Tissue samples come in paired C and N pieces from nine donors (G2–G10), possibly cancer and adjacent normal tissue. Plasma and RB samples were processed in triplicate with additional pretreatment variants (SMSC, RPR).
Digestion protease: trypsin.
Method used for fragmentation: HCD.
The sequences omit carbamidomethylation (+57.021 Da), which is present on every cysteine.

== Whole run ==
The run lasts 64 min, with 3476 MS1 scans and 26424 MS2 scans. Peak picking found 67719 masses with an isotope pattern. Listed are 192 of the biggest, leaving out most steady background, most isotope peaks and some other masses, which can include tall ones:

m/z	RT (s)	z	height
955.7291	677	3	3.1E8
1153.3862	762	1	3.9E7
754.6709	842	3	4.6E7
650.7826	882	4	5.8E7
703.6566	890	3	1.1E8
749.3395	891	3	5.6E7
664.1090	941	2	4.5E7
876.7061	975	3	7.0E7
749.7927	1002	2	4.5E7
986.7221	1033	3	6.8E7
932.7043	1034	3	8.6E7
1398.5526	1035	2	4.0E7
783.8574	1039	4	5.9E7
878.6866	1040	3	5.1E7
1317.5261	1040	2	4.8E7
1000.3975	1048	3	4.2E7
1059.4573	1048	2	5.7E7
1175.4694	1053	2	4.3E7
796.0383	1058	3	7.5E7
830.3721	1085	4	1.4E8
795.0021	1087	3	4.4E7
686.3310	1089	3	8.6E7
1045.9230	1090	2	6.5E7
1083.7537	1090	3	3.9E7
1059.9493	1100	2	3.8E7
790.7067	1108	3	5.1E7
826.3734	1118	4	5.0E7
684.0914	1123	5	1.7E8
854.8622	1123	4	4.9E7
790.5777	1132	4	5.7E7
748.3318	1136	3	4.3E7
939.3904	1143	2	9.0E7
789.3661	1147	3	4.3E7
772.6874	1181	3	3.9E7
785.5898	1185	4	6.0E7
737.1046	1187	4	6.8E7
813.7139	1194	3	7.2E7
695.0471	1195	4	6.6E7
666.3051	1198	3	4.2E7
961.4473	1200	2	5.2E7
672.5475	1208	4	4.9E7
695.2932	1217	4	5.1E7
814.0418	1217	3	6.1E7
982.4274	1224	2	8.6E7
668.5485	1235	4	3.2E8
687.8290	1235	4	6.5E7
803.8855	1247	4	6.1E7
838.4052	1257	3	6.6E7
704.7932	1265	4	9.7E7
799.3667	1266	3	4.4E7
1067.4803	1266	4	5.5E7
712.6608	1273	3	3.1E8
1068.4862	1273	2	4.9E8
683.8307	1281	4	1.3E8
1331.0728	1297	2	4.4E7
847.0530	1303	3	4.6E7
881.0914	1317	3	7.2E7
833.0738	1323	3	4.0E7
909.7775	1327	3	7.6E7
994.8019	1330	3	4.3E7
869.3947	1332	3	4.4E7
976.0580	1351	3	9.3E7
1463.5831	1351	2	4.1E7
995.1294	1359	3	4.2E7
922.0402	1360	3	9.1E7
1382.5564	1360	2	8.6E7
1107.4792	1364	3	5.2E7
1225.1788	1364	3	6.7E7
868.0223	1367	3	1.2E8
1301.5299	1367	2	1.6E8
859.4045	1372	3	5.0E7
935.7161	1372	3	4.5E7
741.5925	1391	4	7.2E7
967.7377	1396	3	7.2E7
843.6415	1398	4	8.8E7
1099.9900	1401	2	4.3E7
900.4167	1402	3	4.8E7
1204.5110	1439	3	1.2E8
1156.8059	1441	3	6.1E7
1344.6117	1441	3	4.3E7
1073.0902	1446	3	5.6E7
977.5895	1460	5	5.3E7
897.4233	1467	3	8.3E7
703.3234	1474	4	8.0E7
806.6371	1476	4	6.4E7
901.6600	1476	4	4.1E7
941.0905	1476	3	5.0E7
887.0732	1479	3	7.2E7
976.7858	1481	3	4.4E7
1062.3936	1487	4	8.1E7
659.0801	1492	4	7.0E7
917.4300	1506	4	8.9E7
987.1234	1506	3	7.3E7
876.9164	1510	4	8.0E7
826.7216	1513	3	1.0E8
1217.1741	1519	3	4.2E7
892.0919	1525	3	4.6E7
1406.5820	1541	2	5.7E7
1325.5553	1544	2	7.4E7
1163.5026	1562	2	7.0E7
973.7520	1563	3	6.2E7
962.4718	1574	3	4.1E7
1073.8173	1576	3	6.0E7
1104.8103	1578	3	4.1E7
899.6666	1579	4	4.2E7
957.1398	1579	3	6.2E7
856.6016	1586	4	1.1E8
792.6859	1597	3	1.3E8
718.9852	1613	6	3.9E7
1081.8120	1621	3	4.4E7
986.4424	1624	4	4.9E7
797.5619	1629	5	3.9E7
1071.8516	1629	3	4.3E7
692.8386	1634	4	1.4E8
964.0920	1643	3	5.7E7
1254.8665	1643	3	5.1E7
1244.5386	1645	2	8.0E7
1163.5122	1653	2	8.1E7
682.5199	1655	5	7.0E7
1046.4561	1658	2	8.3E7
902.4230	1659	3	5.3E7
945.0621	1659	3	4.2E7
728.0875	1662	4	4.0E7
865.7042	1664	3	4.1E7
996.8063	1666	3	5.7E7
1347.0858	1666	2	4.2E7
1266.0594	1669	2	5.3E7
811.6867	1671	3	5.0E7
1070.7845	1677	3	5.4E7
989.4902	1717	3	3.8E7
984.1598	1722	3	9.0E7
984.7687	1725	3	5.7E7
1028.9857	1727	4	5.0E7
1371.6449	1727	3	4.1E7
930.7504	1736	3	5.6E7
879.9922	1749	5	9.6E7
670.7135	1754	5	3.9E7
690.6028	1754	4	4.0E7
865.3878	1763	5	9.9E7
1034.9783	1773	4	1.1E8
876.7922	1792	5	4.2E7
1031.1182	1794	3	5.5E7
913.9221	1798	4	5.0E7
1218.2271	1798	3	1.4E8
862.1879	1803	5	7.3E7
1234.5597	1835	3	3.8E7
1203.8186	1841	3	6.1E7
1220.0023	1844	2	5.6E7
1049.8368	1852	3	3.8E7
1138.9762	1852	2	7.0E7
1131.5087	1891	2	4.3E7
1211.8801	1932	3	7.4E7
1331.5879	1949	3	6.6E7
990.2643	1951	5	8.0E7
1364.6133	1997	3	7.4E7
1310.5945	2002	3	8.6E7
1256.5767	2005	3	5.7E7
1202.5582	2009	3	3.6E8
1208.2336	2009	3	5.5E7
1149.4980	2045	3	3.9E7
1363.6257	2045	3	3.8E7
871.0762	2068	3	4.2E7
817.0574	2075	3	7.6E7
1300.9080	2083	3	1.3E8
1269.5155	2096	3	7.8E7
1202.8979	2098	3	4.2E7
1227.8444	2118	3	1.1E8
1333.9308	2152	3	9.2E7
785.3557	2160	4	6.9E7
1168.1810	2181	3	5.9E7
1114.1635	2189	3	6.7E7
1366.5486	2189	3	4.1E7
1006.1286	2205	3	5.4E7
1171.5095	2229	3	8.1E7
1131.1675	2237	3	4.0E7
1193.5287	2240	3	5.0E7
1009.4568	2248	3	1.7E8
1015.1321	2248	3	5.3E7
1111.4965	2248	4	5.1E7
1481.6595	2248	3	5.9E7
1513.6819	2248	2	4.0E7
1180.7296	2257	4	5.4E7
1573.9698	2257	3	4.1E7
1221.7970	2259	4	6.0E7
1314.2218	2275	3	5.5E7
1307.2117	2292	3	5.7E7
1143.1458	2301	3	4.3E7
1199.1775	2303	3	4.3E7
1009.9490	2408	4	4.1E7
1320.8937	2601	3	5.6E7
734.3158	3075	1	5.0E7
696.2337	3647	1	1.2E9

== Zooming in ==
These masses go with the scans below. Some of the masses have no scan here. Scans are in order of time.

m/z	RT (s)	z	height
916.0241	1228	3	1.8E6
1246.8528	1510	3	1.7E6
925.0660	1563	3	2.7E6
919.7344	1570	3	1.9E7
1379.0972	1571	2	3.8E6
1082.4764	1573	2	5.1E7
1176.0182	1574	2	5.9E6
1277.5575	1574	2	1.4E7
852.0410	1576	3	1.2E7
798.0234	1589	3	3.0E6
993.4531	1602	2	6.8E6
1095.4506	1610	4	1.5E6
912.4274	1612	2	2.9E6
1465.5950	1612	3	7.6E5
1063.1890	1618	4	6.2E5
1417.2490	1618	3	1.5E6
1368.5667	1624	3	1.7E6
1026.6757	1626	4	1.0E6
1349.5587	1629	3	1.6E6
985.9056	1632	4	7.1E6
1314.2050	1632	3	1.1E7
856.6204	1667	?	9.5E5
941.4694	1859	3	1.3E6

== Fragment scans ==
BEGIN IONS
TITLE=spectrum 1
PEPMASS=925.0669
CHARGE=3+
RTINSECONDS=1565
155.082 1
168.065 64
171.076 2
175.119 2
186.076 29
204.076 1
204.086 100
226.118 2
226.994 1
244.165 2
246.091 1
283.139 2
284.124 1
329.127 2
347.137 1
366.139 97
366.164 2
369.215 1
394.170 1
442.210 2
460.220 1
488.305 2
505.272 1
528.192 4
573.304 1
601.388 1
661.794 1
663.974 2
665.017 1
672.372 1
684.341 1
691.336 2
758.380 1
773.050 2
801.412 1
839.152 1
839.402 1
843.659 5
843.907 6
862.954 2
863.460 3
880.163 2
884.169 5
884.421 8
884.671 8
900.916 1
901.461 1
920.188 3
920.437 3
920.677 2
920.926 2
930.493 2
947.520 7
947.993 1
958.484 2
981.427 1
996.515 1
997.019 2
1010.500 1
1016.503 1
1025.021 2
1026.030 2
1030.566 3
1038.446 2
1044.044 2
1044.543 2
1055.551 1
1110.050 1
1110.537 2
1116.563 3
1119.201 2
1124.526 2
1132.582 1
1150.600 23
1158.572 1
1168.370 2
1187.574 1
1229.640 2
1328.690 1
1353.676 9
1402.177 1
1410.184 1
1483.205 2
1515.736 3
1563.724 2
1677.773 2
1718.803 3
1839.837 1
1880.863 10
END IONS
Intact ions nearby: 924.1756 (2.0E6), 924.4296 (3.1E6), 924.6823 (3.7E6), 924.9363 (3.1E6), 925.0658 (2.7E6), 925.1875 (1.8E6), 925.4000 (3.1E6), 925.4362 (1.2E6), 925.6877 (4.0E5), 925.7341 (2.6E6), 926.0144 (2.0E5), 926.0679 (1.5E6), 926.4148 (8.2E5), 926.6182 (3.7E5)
Fragment ions:
m/z 488.31: y(4)
m/z 601.39: y(5)
m/z 246.09: b(2)
m/z 347.14: b(3)
m/z 460.22: b(4)
m/z 573.30: b(5)
m/z 672.37: b(6)
m/z 801.41: b(7)
m/z 329.13: b(3)-H2O
m/z 442.21: b(4)-H2O
m/z 168.07: ox HexNAc-2H2O
m/z 186.08: ox HexNAc-H2O
m/z 204.09: ox HexNAc
m/z 366.14: ox HexHexNAc
m/z 528.19: ox Hex2HexNAc
m/z 947.52: Y0
m/z 1150.60: Y1
m/z 1353.68: Y2
m/z 1515.74: Y3
m/z 1677.77: Y4
m/z 1839.84: Y5
Proposed peptide: N[Glycan:HexNAc5Hex5]MTLLVEK 0.90

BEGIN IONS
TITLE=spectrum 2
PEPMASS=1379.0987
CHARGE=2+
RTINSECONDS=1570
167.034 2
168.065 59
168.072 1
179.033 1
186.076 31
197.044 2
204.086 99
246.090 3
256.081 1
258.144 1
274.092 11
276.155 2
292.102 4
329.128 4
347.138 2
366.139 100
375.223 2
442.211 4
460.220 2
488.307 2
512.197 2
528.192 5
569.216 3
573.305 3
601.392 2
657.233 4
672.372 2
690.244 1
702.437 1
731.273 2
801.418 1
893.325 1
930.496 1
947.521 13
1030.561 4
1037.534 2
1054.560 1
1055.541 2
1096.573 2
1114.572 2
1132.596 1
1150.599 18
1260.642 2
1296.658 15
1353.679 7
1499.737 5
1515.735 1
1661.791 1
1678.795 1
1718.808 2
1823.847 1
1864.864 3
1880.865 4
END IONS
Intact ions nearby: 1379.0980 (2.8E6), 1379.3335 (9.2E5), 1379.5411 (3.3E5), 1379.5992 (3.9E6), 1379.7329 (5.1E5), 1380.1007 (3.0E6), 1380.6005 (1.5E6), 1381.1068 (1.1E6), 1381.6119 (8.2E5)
Fragment ions:
m/z 276.16: y(2)
m/z 375.22: y(3)
m/z 488.31: y(4)
m/z 601.39: y(5)
m/z 702.44: y(6)
m/z 246.09: b(2)
m/z 347.14: b(3)
m/z 460.22: b(4)
m/z 573.31: b(5)
m/z 672.37: b(6)
m/z 801.42: b(7)
m/z 258.14: y(2)-H2O
m/z 329.13: b(3)-H2O
m/z 442.21: b(4)-H2O
m/z 168.07: ox HexNAc-2H2O
m/z 186.08: ox HexNAc-H2O
m/z 204.09: ox HexNAc
m/z 366.14: ox HexHexNAc
m/z 512.20: ox HexHexNAcFuc
m/z 528.19: ox Hex2HexNAc
m/z 947.52: Y0
m/z 1150.60: Y1
m/z 1296.66: Y1+Fuc
m/z 1353.68: Y2
m/z 1499.74: Y2+Fuc
m/z 1515.74: Y3
Proposed peptide: NMTLLVEK with an N-glycan of about 1810 Da, composition not settled 0.90

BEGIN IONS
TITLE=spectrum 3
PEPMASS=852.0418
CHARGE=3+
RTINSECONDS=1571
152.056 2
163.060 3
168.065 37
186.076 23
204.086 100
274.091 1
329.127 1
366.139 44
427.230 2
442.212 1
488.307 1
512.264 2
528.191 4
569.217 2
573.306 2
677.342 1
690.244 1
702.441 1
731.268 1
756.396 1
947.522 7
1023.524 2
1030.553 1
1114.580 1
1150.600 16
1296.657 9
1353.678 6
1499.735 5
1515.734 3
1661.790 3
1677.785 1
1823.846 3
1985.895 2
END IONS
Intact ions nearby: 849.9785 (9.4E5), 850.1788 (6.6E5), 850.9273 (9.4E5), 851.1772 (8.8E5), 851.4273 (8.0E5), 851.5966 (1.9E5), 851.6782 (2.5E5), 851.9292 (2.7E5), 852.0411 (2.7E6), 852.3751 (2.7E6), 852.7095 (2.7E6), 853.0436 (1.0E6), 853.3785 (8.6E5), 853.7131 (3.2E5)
Fragment ions:
m/z 488.31: y(4)
m/z 702.44: y(6)
m/z 573.31: b(5)
m/z 329.13: b(3)-H2O
m/z 442.21: b(4)-H2O
m/z 168.07: ox HexNAc-2H2O
m/z 186.08: ox HexNAc-H2O
m/z 204.09: ox HexNAc
m/z 366.14: ox HexHexNAc
m/z 528.19: ox Hex2HexNAc
m/z 677.34: Y2++
m/z 947.52: Y0
m/z 1150.60: Y1
m/z 1296.66: Y1+Fuc
m/z 1353.68: Y2
m/z 1499.74: Y2+Fuc
m/z 1515.73: Y3
m/z 1677.79: Y4
Proposed peptide: N[Glycan:HexNAc4Hex4Fuc1]MTLLVEK 0.90

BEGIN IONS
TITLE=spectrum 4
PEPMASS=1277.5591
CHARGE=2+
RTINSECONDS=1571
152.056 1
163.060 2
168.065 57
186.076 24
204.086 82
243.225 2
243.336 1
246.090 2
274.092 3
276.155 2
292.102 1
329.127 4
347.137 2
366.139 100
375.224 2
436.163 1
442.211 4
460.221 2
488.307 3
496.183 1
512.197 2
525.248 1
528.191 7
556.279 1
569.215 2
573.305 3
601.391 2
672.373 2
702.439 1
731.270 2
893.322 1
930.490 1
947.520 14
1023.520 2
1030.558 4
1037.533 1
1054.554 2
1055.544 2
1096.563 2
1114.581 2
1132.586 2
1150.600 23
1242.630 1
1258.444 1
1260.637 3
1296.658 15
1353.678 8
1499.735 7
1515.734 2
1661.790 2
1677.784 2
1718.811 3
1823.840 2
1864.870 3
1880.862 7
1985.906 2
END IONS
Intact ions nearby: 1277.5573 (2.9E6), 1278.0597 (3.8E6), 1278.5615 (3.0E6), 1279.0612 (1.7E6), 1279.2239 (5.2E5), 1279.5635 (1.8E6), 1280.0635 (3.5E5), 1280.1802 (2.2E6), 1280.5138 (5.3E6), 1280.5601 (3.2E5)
Fragment ions:
m/z 276.16: y(2)
m/z 375.22: y(3)
m/z 488.31: y(4)
m/z 601.39: y(5)
m/z 702.44: y(6)
m/z 246.09: b(2)
m/z 347.14: b(3)
m/z 460.22: b(4)
m/z 573.31: b(5)
m/z 672.37: b(6)
m/z 329.13: b(3)-H2O
m/z 442.21: b(4)-H2O
m/z 556.28: b(5)-NH3
m/z 168.07: ox HexNAc-2H2O
m/z 186.08: ox HexNAc-H2O
m/z 204.09: ox HexNAc
m/z 366.14: ox HexHexNAc
m/z 512.20: ox HexHexNAcFuc
m/z 528.19: ox Hex2HexNAc
m/z 947.52: Y0
m/z 1150.60: Y1
m/z 1296.66: Y1+Fuc
m/z 1353.68: Y2
m/z 1499.74: Y2+Fuc
m/z 1515.73: Y3
m/z 1677.78: Y4
Proposed peptide: NMTLLVEK carrying about 1607 Da of N-glycan of unsettled composition 0.90

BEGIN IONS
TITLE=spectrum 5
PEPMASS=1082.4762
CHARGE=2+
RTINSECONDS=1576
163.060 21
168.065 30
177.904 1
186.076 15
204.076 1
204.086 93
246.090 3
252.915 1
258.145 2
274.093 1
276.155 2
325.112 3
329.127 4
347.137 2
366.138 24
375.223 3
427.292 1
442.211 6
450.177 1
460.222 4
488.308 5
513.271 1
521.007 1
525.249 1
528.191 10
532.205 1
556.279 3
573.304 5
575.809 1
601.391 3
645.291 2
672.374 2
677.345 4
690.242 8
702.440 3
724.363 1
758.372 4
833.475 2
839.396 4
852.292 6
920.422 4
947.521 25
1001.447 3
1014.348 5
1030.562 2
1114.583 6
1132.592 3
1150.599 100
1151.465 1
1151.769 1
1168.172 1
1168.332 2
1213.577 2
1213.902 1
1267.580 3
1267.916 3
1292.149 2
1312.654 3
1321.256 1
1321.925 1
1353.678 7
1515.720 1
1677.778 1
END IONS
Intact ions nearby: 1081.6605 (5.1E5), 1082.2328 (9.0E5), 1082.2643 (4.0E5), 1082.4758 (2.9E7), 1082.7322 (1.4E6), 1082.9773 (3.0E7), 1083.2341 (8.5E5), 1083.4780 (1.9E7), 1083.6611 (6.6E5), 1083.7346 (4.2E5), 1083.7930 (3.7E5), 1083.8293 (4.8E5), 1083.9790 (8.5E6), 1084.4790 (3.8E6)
Fragment ions:
m/z 276.16: y(2)
m/z 375.22: y(3)
m/z 488.31: y(4)
m/z 601.39: y(5)
m/z 702.44: y(6)
m/z 833.48: y(7)
m/z 246.09: b(2)
m/z 347.14: b(3)
m/z 460.22: b(4)
m/z 573.30: b(5)
m/z 672.37: b(6)
m/z 258.15: y(2)-H2O
m/z 329.13: b(3)-H2O
m/z 442.21: b(4)-H2O
m/z 556.28: b(5)-NH3
m/z 168.07: ox HexNAc-2H2O
m/z 186.08: ox HexNAc-H2O
m/z 204.09: ox HexNAc
m/z 366.14: ox HexHexNAc
m/z 528.19: ox Hex2HexNAc
m/z 575.81: Y1++
m/z 677.35: Y2++
m/z 758.37: Y3++
m/z 839.40: Y4++
m/z 920.42: Y5++
m/z 947.52: Y0
m/z 1150.60: Y1
m/z 1353.68: Y2
m/z 1515.72: Y3
m/z 1677.78: Y4
m/z 427.29: internal TLLV
Proposed peptide: N[Glycan:HexNAc2Hex5]MTLLVEK 0.90

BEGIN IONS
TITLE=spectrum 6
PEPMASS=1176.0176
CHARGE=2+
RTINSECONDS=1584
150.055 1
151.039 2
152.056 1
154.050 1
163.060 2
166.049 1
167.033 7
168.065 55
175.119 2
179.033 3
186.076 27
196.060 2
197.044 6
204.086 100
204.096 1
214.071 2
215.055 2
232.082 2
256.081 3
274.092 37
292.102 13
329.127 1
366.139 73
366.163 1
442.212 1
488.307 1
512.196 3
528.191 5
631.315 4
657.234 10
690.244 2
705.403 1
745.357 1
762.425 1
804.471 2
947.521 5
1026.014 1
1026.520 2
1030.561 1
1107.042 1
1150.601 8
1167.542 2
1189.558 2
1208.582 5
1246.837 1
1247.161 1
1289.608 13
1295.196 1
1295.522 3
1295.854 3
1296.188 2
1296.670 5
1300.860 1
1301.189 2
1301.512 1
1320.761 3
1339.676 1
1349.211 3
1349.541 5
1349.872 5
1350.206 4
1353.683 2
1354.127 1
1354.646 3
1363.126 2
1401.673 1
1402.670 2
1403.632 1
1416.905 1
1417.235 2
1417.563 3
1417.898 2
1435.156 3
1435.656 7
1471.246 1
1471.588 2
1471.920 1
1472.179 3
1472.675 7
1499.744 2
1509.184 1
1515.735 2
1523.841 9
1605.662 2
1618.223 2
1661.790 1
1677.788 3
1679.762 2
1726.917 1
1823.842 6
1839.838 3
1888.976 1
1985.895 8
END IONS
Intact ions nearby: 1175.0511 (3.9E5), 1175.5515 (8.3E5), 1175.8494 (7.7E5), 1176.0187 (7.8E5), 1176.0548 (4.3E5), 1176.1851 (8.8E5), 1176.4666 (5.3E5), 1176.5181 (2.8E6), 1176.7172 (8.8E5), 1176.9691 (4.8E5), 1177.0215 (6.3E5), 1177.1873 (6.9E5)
Fragment ions: none made
Proposed peptide: not identified

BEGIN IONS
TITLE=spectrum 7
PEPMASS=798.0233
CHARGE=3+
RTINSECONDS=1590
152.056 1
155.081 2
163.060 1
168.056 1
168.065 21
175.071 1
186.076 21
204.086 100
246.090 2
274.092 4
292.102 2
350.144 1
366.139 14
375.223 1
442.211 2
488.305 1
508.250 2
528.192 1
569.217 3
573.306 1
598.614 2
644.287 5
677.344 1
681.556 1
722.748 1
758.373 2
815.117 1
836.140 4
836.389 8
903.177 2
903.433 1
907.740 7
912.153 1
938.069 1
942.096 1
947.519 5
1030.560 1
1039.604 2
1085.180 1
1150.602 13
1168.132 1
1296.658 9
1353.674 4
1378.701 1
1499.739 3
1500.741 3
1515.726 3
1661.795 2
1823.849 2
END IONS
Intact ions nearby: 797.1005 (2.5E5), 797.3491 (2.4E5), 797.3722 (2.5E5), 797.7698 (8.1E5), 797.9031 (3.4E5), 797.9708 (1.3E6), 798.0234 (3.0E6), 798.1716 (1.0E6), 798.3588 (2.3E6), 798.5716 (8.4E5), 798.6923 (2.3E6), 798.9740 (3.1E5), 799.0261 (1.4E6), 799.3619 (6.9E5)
Fragment ions:
m/z 375.22: y(3)
m/z 488.31: y(4)
m/z 246.09: b(2)
m/z 573.31: b(5)
m/z 442.21: b(4)-H2O
m/z 168.07: ox HexNAc-2H2O
m/z 186.08: ox HexNAc-H2O
m/z 204.09: ox HexNAc
m/z 366.14: ox HexHexNAc
m/z 528.19: ox Hex2HexNAc
m/z 677.34: Y2++
m/z 758.37: Y3++
m/z 947.52: Y0
m/z 1150.60: Y1
m/z 1296.66: Y1+Fuc
m/z 1353.67: Y2
m/z 1499.74: Y2+Fuc
m/z 1515.73: Y3
m/z 1500.74: Y2+Fuc isotope
Proposed peptide: NMTLLVEK carrying about 1445 Da of N-glycan of unsettled composition 0.90

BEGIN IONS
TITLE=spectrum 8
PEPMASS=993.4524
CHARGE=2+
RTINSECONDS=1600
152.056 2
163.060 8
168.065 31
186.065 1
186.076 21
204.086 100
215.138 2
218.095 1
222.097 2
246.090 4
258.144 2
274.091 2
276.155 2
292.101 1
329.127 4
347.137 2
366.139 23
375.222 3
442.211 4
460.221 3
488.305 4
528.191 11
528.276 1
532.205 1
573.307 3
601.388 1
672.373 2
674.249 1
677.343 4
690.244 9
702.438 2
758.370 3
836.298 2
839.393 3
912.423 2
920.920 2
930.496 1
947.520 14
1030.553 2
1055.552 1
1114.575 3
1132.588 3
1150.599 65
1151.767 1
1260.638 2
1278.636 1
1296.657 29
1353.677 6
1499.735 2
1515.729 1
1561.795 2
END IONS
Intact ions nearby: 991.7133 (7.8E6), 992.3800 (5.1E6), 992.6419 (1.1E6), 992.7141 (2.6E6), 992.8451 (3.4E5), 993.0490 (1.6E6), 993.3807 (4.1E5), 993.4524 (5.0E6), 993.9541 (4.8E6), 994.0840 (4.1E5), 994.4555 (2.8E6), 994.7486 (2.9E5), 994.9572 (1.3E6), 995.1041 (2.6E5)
Fragment ions:
m/z 276.16: y(2)
m/z 375.22: y(3)
m/z 488.31: y(4)
m/z 601.39: y(5)
m/z 702.44: y(6)
m/z 246.09: b(2)
m/z 347.14: b(3)
m/z 460.22: b(4)
m/z 573.31: b(5)
m/z 672.37: b(6)
m/z 258.14: y(2)-H2O
m/z 329.13: b(3)-H2O
m/z 442.21: b(4)-H2O
m/z 218.10: a(2)
m/z 168.07: ox HexNAc-2H2O
m/z 186.08: ox HexNAc-H2O
m/z 204.09: ox HexNAc
m/z 366.14: ox HexHexNAc
m/z 528.19: ox Hex2HexNAc
m/z 677.34: Y2++
m/z 758.37: Y3++
m/z 839.39: Y4++
m/z 947.52: Y0
m/z 1150.60: Y1
m/z 1296.66: Y1+Fuc
m/z 1353.68: Y2
m/z 1499.74: Y2+Fuc
m/z 1515.73: Y3
m/z 215.14: internal TL
Proposed peptide: NMTLLVEK with an N-glycan of about 1038 Da, composition not settled 0.90

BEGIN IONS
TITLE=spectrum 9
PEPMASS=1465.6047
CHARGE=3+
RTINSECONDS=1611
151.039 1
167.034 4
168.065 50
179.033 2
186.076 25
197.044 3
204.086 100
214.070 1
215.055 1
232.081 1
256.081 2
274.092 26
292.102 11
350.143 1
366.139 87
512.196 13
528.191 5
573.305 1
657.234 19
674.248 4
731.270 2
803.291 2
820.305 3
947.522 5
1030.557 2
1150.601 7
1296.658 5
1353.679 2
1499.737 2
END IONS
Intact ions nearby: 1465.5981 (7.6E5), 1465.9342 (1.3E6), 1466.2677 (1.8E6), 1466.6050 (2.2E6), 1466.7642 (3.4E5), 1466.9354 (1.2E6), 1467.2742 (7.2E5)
Fragment ions: none made
Proposed peptide: no peptide assigned

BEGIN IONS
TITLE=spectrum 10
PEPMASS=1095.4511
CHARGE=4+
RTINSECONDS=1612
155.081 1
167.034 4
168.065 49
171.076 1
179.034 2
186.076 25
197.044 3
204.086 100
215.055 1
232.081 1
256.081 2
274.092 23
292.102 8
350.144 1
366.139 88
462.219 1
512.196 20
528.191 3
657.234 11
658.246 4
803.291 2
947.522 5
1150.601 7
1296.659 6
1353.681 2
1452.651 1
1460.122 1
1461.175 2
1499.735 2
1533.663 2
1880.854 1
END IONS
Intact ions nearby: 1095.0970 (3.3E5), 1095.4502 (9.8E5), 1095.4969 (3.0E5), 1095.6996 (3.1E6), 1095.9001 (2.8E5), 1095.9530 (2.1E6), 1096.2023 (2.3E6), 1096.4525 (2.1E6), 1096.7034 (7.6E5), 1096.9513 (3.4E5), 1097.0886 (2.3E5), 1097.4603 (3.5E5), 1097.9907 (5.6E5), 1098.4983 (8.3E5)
Fragment ions: none made
Proposed peptide: unidentified

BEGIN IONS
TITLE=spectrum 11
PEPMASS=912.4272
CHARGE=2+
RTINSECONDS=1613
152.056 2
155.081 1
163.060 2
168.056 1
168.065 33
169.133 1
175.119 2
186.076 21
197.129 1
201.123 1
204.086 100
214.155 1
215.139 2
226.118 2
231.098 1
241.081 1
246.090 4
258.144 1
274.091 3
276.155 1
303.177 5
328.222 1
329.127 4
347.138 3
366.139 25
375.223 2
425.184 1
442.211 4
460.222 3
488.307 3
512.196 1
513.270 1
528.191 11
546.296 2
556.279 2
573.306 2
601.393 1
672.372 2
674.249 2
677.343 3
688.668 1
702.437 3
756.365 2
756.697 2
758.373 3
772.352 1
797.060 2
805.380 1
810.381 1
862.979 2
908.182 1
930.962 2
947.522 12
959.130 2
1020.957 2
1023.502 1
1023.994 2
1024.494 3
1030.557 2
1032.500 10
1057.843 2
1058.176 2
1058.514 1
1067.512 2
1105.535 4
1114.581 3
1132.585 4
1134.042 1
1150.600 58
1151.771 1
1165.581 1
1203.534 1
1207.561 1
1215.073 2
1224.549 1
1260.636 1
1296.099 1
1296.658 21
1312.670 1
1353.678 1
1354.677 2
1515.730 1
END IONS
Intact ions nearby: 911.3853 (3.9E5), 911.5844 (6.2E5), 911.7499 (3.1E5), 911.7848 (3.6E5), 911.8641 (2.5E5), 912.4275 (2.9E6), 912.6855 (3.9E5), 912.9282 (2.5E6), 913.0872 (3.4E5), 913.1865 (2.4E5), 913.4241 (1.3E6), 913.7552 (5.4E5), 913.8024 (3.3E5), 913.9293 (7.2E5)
Fragment ions:
m/z 276.16: y(2)
m/z 375.22: y(3)
m/z 488.31: y(4)
m/z 601.39: y(5)
m/z 702.44: y(6)
m/z 246.09: b(2)
m/z 347.14: b(3)
m/z 460.22: b(4)
m/z 573.31: b(5)
m/z 672.37: b(6)
m/z 258.14: y(2)-H2O
m/z 329.13: b(3)-H2O
m/z 442.21: b(4)-H2O
m/z 556.28: b(5)-NH3
m/z 168.07: ox HexNAc-2H2O
m/z 186.08: ox HexNAc-H2O
m/z 204.09: ox HexNAc
m/z 366.14: ox HexHexNAc
m/z 512.20: ox HexHexNAcFuc
m/z 528.19: ox Hex2HexNAc
m/z 677.34: Y2++
m/z 758.37: Y3++
m/z 947.52: Y0
m/z 1150.60: Y1
m/z 1296.66: Y1+Fuc
m/z 1353.68: Y2
m/z 1515.73: Y3
m/z 197.13: internal TL-H2O
m/z 215.14: internal TL
m/z 328.22: internal TLL
m/z 1354.68: Y2 isotope
Proposed peptide: N[Glycan:HexNAc2Hex2Fuc1]MTLLVEK 0.90

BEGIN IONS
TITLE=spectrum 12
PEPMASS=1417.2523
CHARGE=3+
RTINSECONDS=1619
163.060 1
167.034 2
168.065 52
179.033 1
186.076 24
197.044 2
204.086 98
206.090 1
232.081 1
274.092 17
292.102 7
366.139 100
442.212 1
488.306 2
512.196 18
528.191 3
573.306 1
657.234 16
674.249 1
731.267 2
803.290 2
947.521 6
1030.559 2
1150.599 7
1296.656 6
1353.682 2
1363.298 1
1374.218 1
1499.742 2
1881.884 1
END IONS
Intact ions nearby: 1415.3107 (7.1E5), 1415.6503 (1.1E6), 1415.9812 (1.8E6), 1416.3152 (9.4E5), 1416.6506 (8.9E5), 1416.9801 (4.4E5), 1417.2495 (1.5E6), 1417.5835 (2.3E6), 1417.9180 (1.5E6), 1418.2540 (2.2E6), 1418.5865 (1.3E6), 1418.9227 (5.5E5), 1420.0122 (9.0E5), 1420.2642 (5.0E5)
Fragment ions:
m/z 488.31: y(4)
m/z 573.31: b(5)
m/z 442.21: b(4)-H2O
m/z 168.07: ox HexNAc-2H2O
m/z 186.08: ox HexNAc-H2O
m/z 204.09: ox HexNAc
m/z 274.09: ox NeuAc-H2O
m/z 292.10: ox NeuAc
m/z 366.14: ox HexHexNAc
m/z 512.20: ox HexHexNAcFuc
m/z 528.19: ox Hex2HexNAc
m/z 657.23: ox HexHexNAcNeuAc
m/z 947.52: Y0
m/z 1150.60: Y1
m/z 1296.66: Y1+Fuc
m/z 1353.68: Y2
m/z 1499.74: Y2+Fuc
Proposed peptide: NMTLLVEK carrying about 3301 Da of N-glycan of unsettled composition, taking the precursor as the M+1 isotope peak 0.90

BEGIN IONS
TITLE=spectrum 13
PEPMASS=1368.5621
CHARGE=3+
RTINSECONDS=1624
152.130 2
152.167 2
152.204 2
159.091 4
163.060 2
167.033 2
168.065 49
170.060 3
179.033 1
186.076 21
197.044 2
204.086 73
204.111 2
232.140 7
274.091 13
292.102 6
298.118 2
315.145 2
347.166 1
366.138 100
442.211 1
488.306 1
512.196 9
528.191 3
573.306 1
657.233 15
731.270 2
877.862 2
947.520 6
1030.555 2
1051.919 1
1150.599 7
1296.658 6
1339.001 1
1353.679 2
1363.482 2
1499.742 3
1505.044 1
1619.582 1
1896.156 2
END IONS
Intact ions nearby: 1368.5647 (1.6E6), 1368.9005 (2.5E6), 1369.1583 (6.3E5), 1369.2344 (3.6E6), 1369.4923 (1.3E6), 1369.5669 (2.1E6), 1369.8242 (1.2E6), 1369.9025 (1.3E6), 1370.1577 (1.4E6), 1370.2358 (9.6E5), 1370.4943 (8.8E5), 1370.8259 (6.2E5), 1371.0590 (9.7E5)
Fragment ions:
m/z 488.31: y(4)
m/z 573.31: b(5)
m/z 442.21: b(4)-H2O
m/z 168.07: ox HexNAc-2H2O
m/z 186.08: ox HexNAc-H2O
m/z 204.09: ox HexNAc
m/z 366.14: ox HexHexNAc
m/z 512.20: ox HexHexNAcFuc
m/z 528.19: ox Hex2HexNAc
m/z 947.52: Y0
m/z 1150.60: Y1
m/z 1296.66: Y1+Fuc
m/z 1353.68: Y2
m/z 1499.74: Y2+Fuc
Proposed peptide: NMTLLVEK with an N-glycan of about 3156 Da, composition not settled 0.90

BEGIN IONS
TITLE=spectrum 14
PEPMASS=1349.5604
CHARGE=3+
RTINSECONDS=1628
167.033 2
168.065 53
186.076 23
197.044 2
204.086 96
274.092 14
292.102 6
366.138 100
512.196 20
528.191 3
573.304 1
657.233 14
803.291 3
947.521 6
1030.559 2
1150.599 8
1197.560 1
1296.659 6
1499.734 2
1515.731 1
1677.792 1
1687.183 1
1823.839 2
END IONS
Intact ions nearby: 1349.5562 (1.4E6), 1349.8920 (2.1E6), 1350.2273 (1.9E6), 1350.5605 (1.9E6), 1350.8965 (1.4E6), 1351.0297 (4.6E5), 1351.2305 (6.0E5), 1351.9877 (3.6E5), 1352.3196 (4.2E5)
Fragment ions: none made
Proposed peptide: none found

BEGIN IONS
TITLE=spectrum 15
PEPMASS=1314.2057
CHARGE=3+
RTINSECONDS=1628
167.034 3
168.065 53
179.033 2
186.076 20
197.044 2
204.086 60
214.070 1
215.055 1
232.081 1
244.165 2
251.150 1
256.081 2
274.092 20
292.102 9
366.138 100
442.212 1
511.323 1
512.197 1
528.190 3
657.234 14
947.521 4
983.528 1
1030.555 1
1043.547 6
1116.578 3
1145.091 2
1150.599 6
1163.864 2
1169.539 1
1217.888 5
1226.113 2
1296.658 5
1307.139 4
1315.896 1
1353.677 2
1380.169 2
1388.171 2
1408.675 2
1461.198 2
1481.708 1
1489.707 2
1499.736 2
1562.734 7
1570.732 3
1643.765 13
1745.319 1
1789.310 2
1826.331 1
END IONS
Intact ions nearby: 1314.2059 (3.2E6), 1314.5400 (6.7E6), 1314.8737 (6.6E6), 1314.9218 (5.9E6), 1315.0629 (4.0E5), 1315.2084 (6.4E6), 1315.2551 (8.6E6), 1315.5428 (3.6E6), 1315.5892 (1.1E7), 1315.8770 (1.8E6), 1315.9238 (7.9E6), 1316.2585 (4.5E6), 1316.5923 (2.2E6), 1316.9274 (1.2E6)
Fragment ions: none made
Proposed peptide: no peptide assigned

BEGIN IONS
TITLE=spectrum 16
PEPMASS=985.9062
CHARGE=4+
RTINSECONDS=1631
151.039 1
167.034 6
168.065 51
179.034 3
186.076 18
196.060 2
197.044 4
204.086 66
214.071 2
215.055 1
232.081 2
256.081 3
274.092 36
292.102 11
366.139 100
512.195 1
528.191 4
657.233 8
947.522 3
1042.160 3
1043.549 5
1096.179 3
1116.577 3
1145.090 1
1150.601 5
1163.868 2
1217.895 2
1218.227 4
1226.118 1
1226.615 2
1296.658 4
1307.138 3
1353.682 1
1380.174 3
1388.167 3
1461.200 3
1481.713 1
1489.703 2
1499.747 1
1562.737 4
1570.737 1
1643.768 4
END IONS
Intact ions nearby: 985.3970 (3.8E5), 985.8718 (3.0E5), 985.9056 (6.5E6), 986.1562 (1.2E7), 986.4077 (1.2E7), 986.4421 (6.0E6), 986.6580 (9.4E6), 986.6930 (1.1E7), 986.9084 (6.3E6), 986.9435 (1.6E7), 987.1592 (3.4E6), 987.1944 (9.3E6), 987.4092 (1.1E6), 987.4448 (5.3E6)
Fragment ions: none made
Proposed peptide: no reliable match

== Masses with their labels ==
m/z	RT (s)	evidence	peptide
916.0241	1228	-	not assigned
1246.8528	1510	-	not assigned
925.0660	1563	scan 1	N[Glycan:HexNAc5Hex5]MTLLVEK
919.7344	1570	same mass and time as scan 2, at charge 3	NMTLLVEK carrying about 1810 Da of N-glycan of unsettled composition
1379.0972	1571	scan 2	NMTLLVEK, glycosylated (about 1810 Da of glycan, composition uncertain)
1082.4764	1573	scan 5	N[Glycan:HexNAc2Hex5]MTLLVEK
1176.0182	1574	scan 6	not assigned
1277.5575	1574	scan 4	NMTLLVEK carrying about 1607 Da of N-glycan of unsettled composition
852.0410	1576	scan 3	N[Glycan:HexNAc4Hex4Fuc1]MTLLVEK
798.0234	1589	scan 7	NMTLLVEK with an N-glycan of about 1445 Da, composition not settled
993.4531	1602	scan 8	NMTLLVEK with an N-glycan of about 1038 Da, composition not settled
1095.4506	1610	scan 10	not assigned
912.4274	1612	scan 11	N[Glycan:HexNAc2Hex2Fuc1]MTLLVEK
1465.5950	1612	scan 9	not assigned
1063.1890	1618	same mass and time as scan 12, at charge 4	NMTLLVEK plus an N-glycan near 3301 Da; its composition is open, taking the precursor as the M+1 isotope peak
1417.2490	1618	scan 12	NMTLLVEK with an N-glycan of about 3301 Da, composition not settled, taking the precursor as the M+1 isotope peak
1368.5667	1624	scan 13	NMTLLVEK with an N-glycan of about 3156 Da, composition not settled
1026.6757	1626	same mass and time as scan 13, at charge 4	NMTLLVEK with an N-glycan of about 3156 Da, composition not settled
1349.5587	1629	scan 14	not assigned
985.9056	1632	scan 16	not assigned
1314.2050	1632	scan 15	not assigned
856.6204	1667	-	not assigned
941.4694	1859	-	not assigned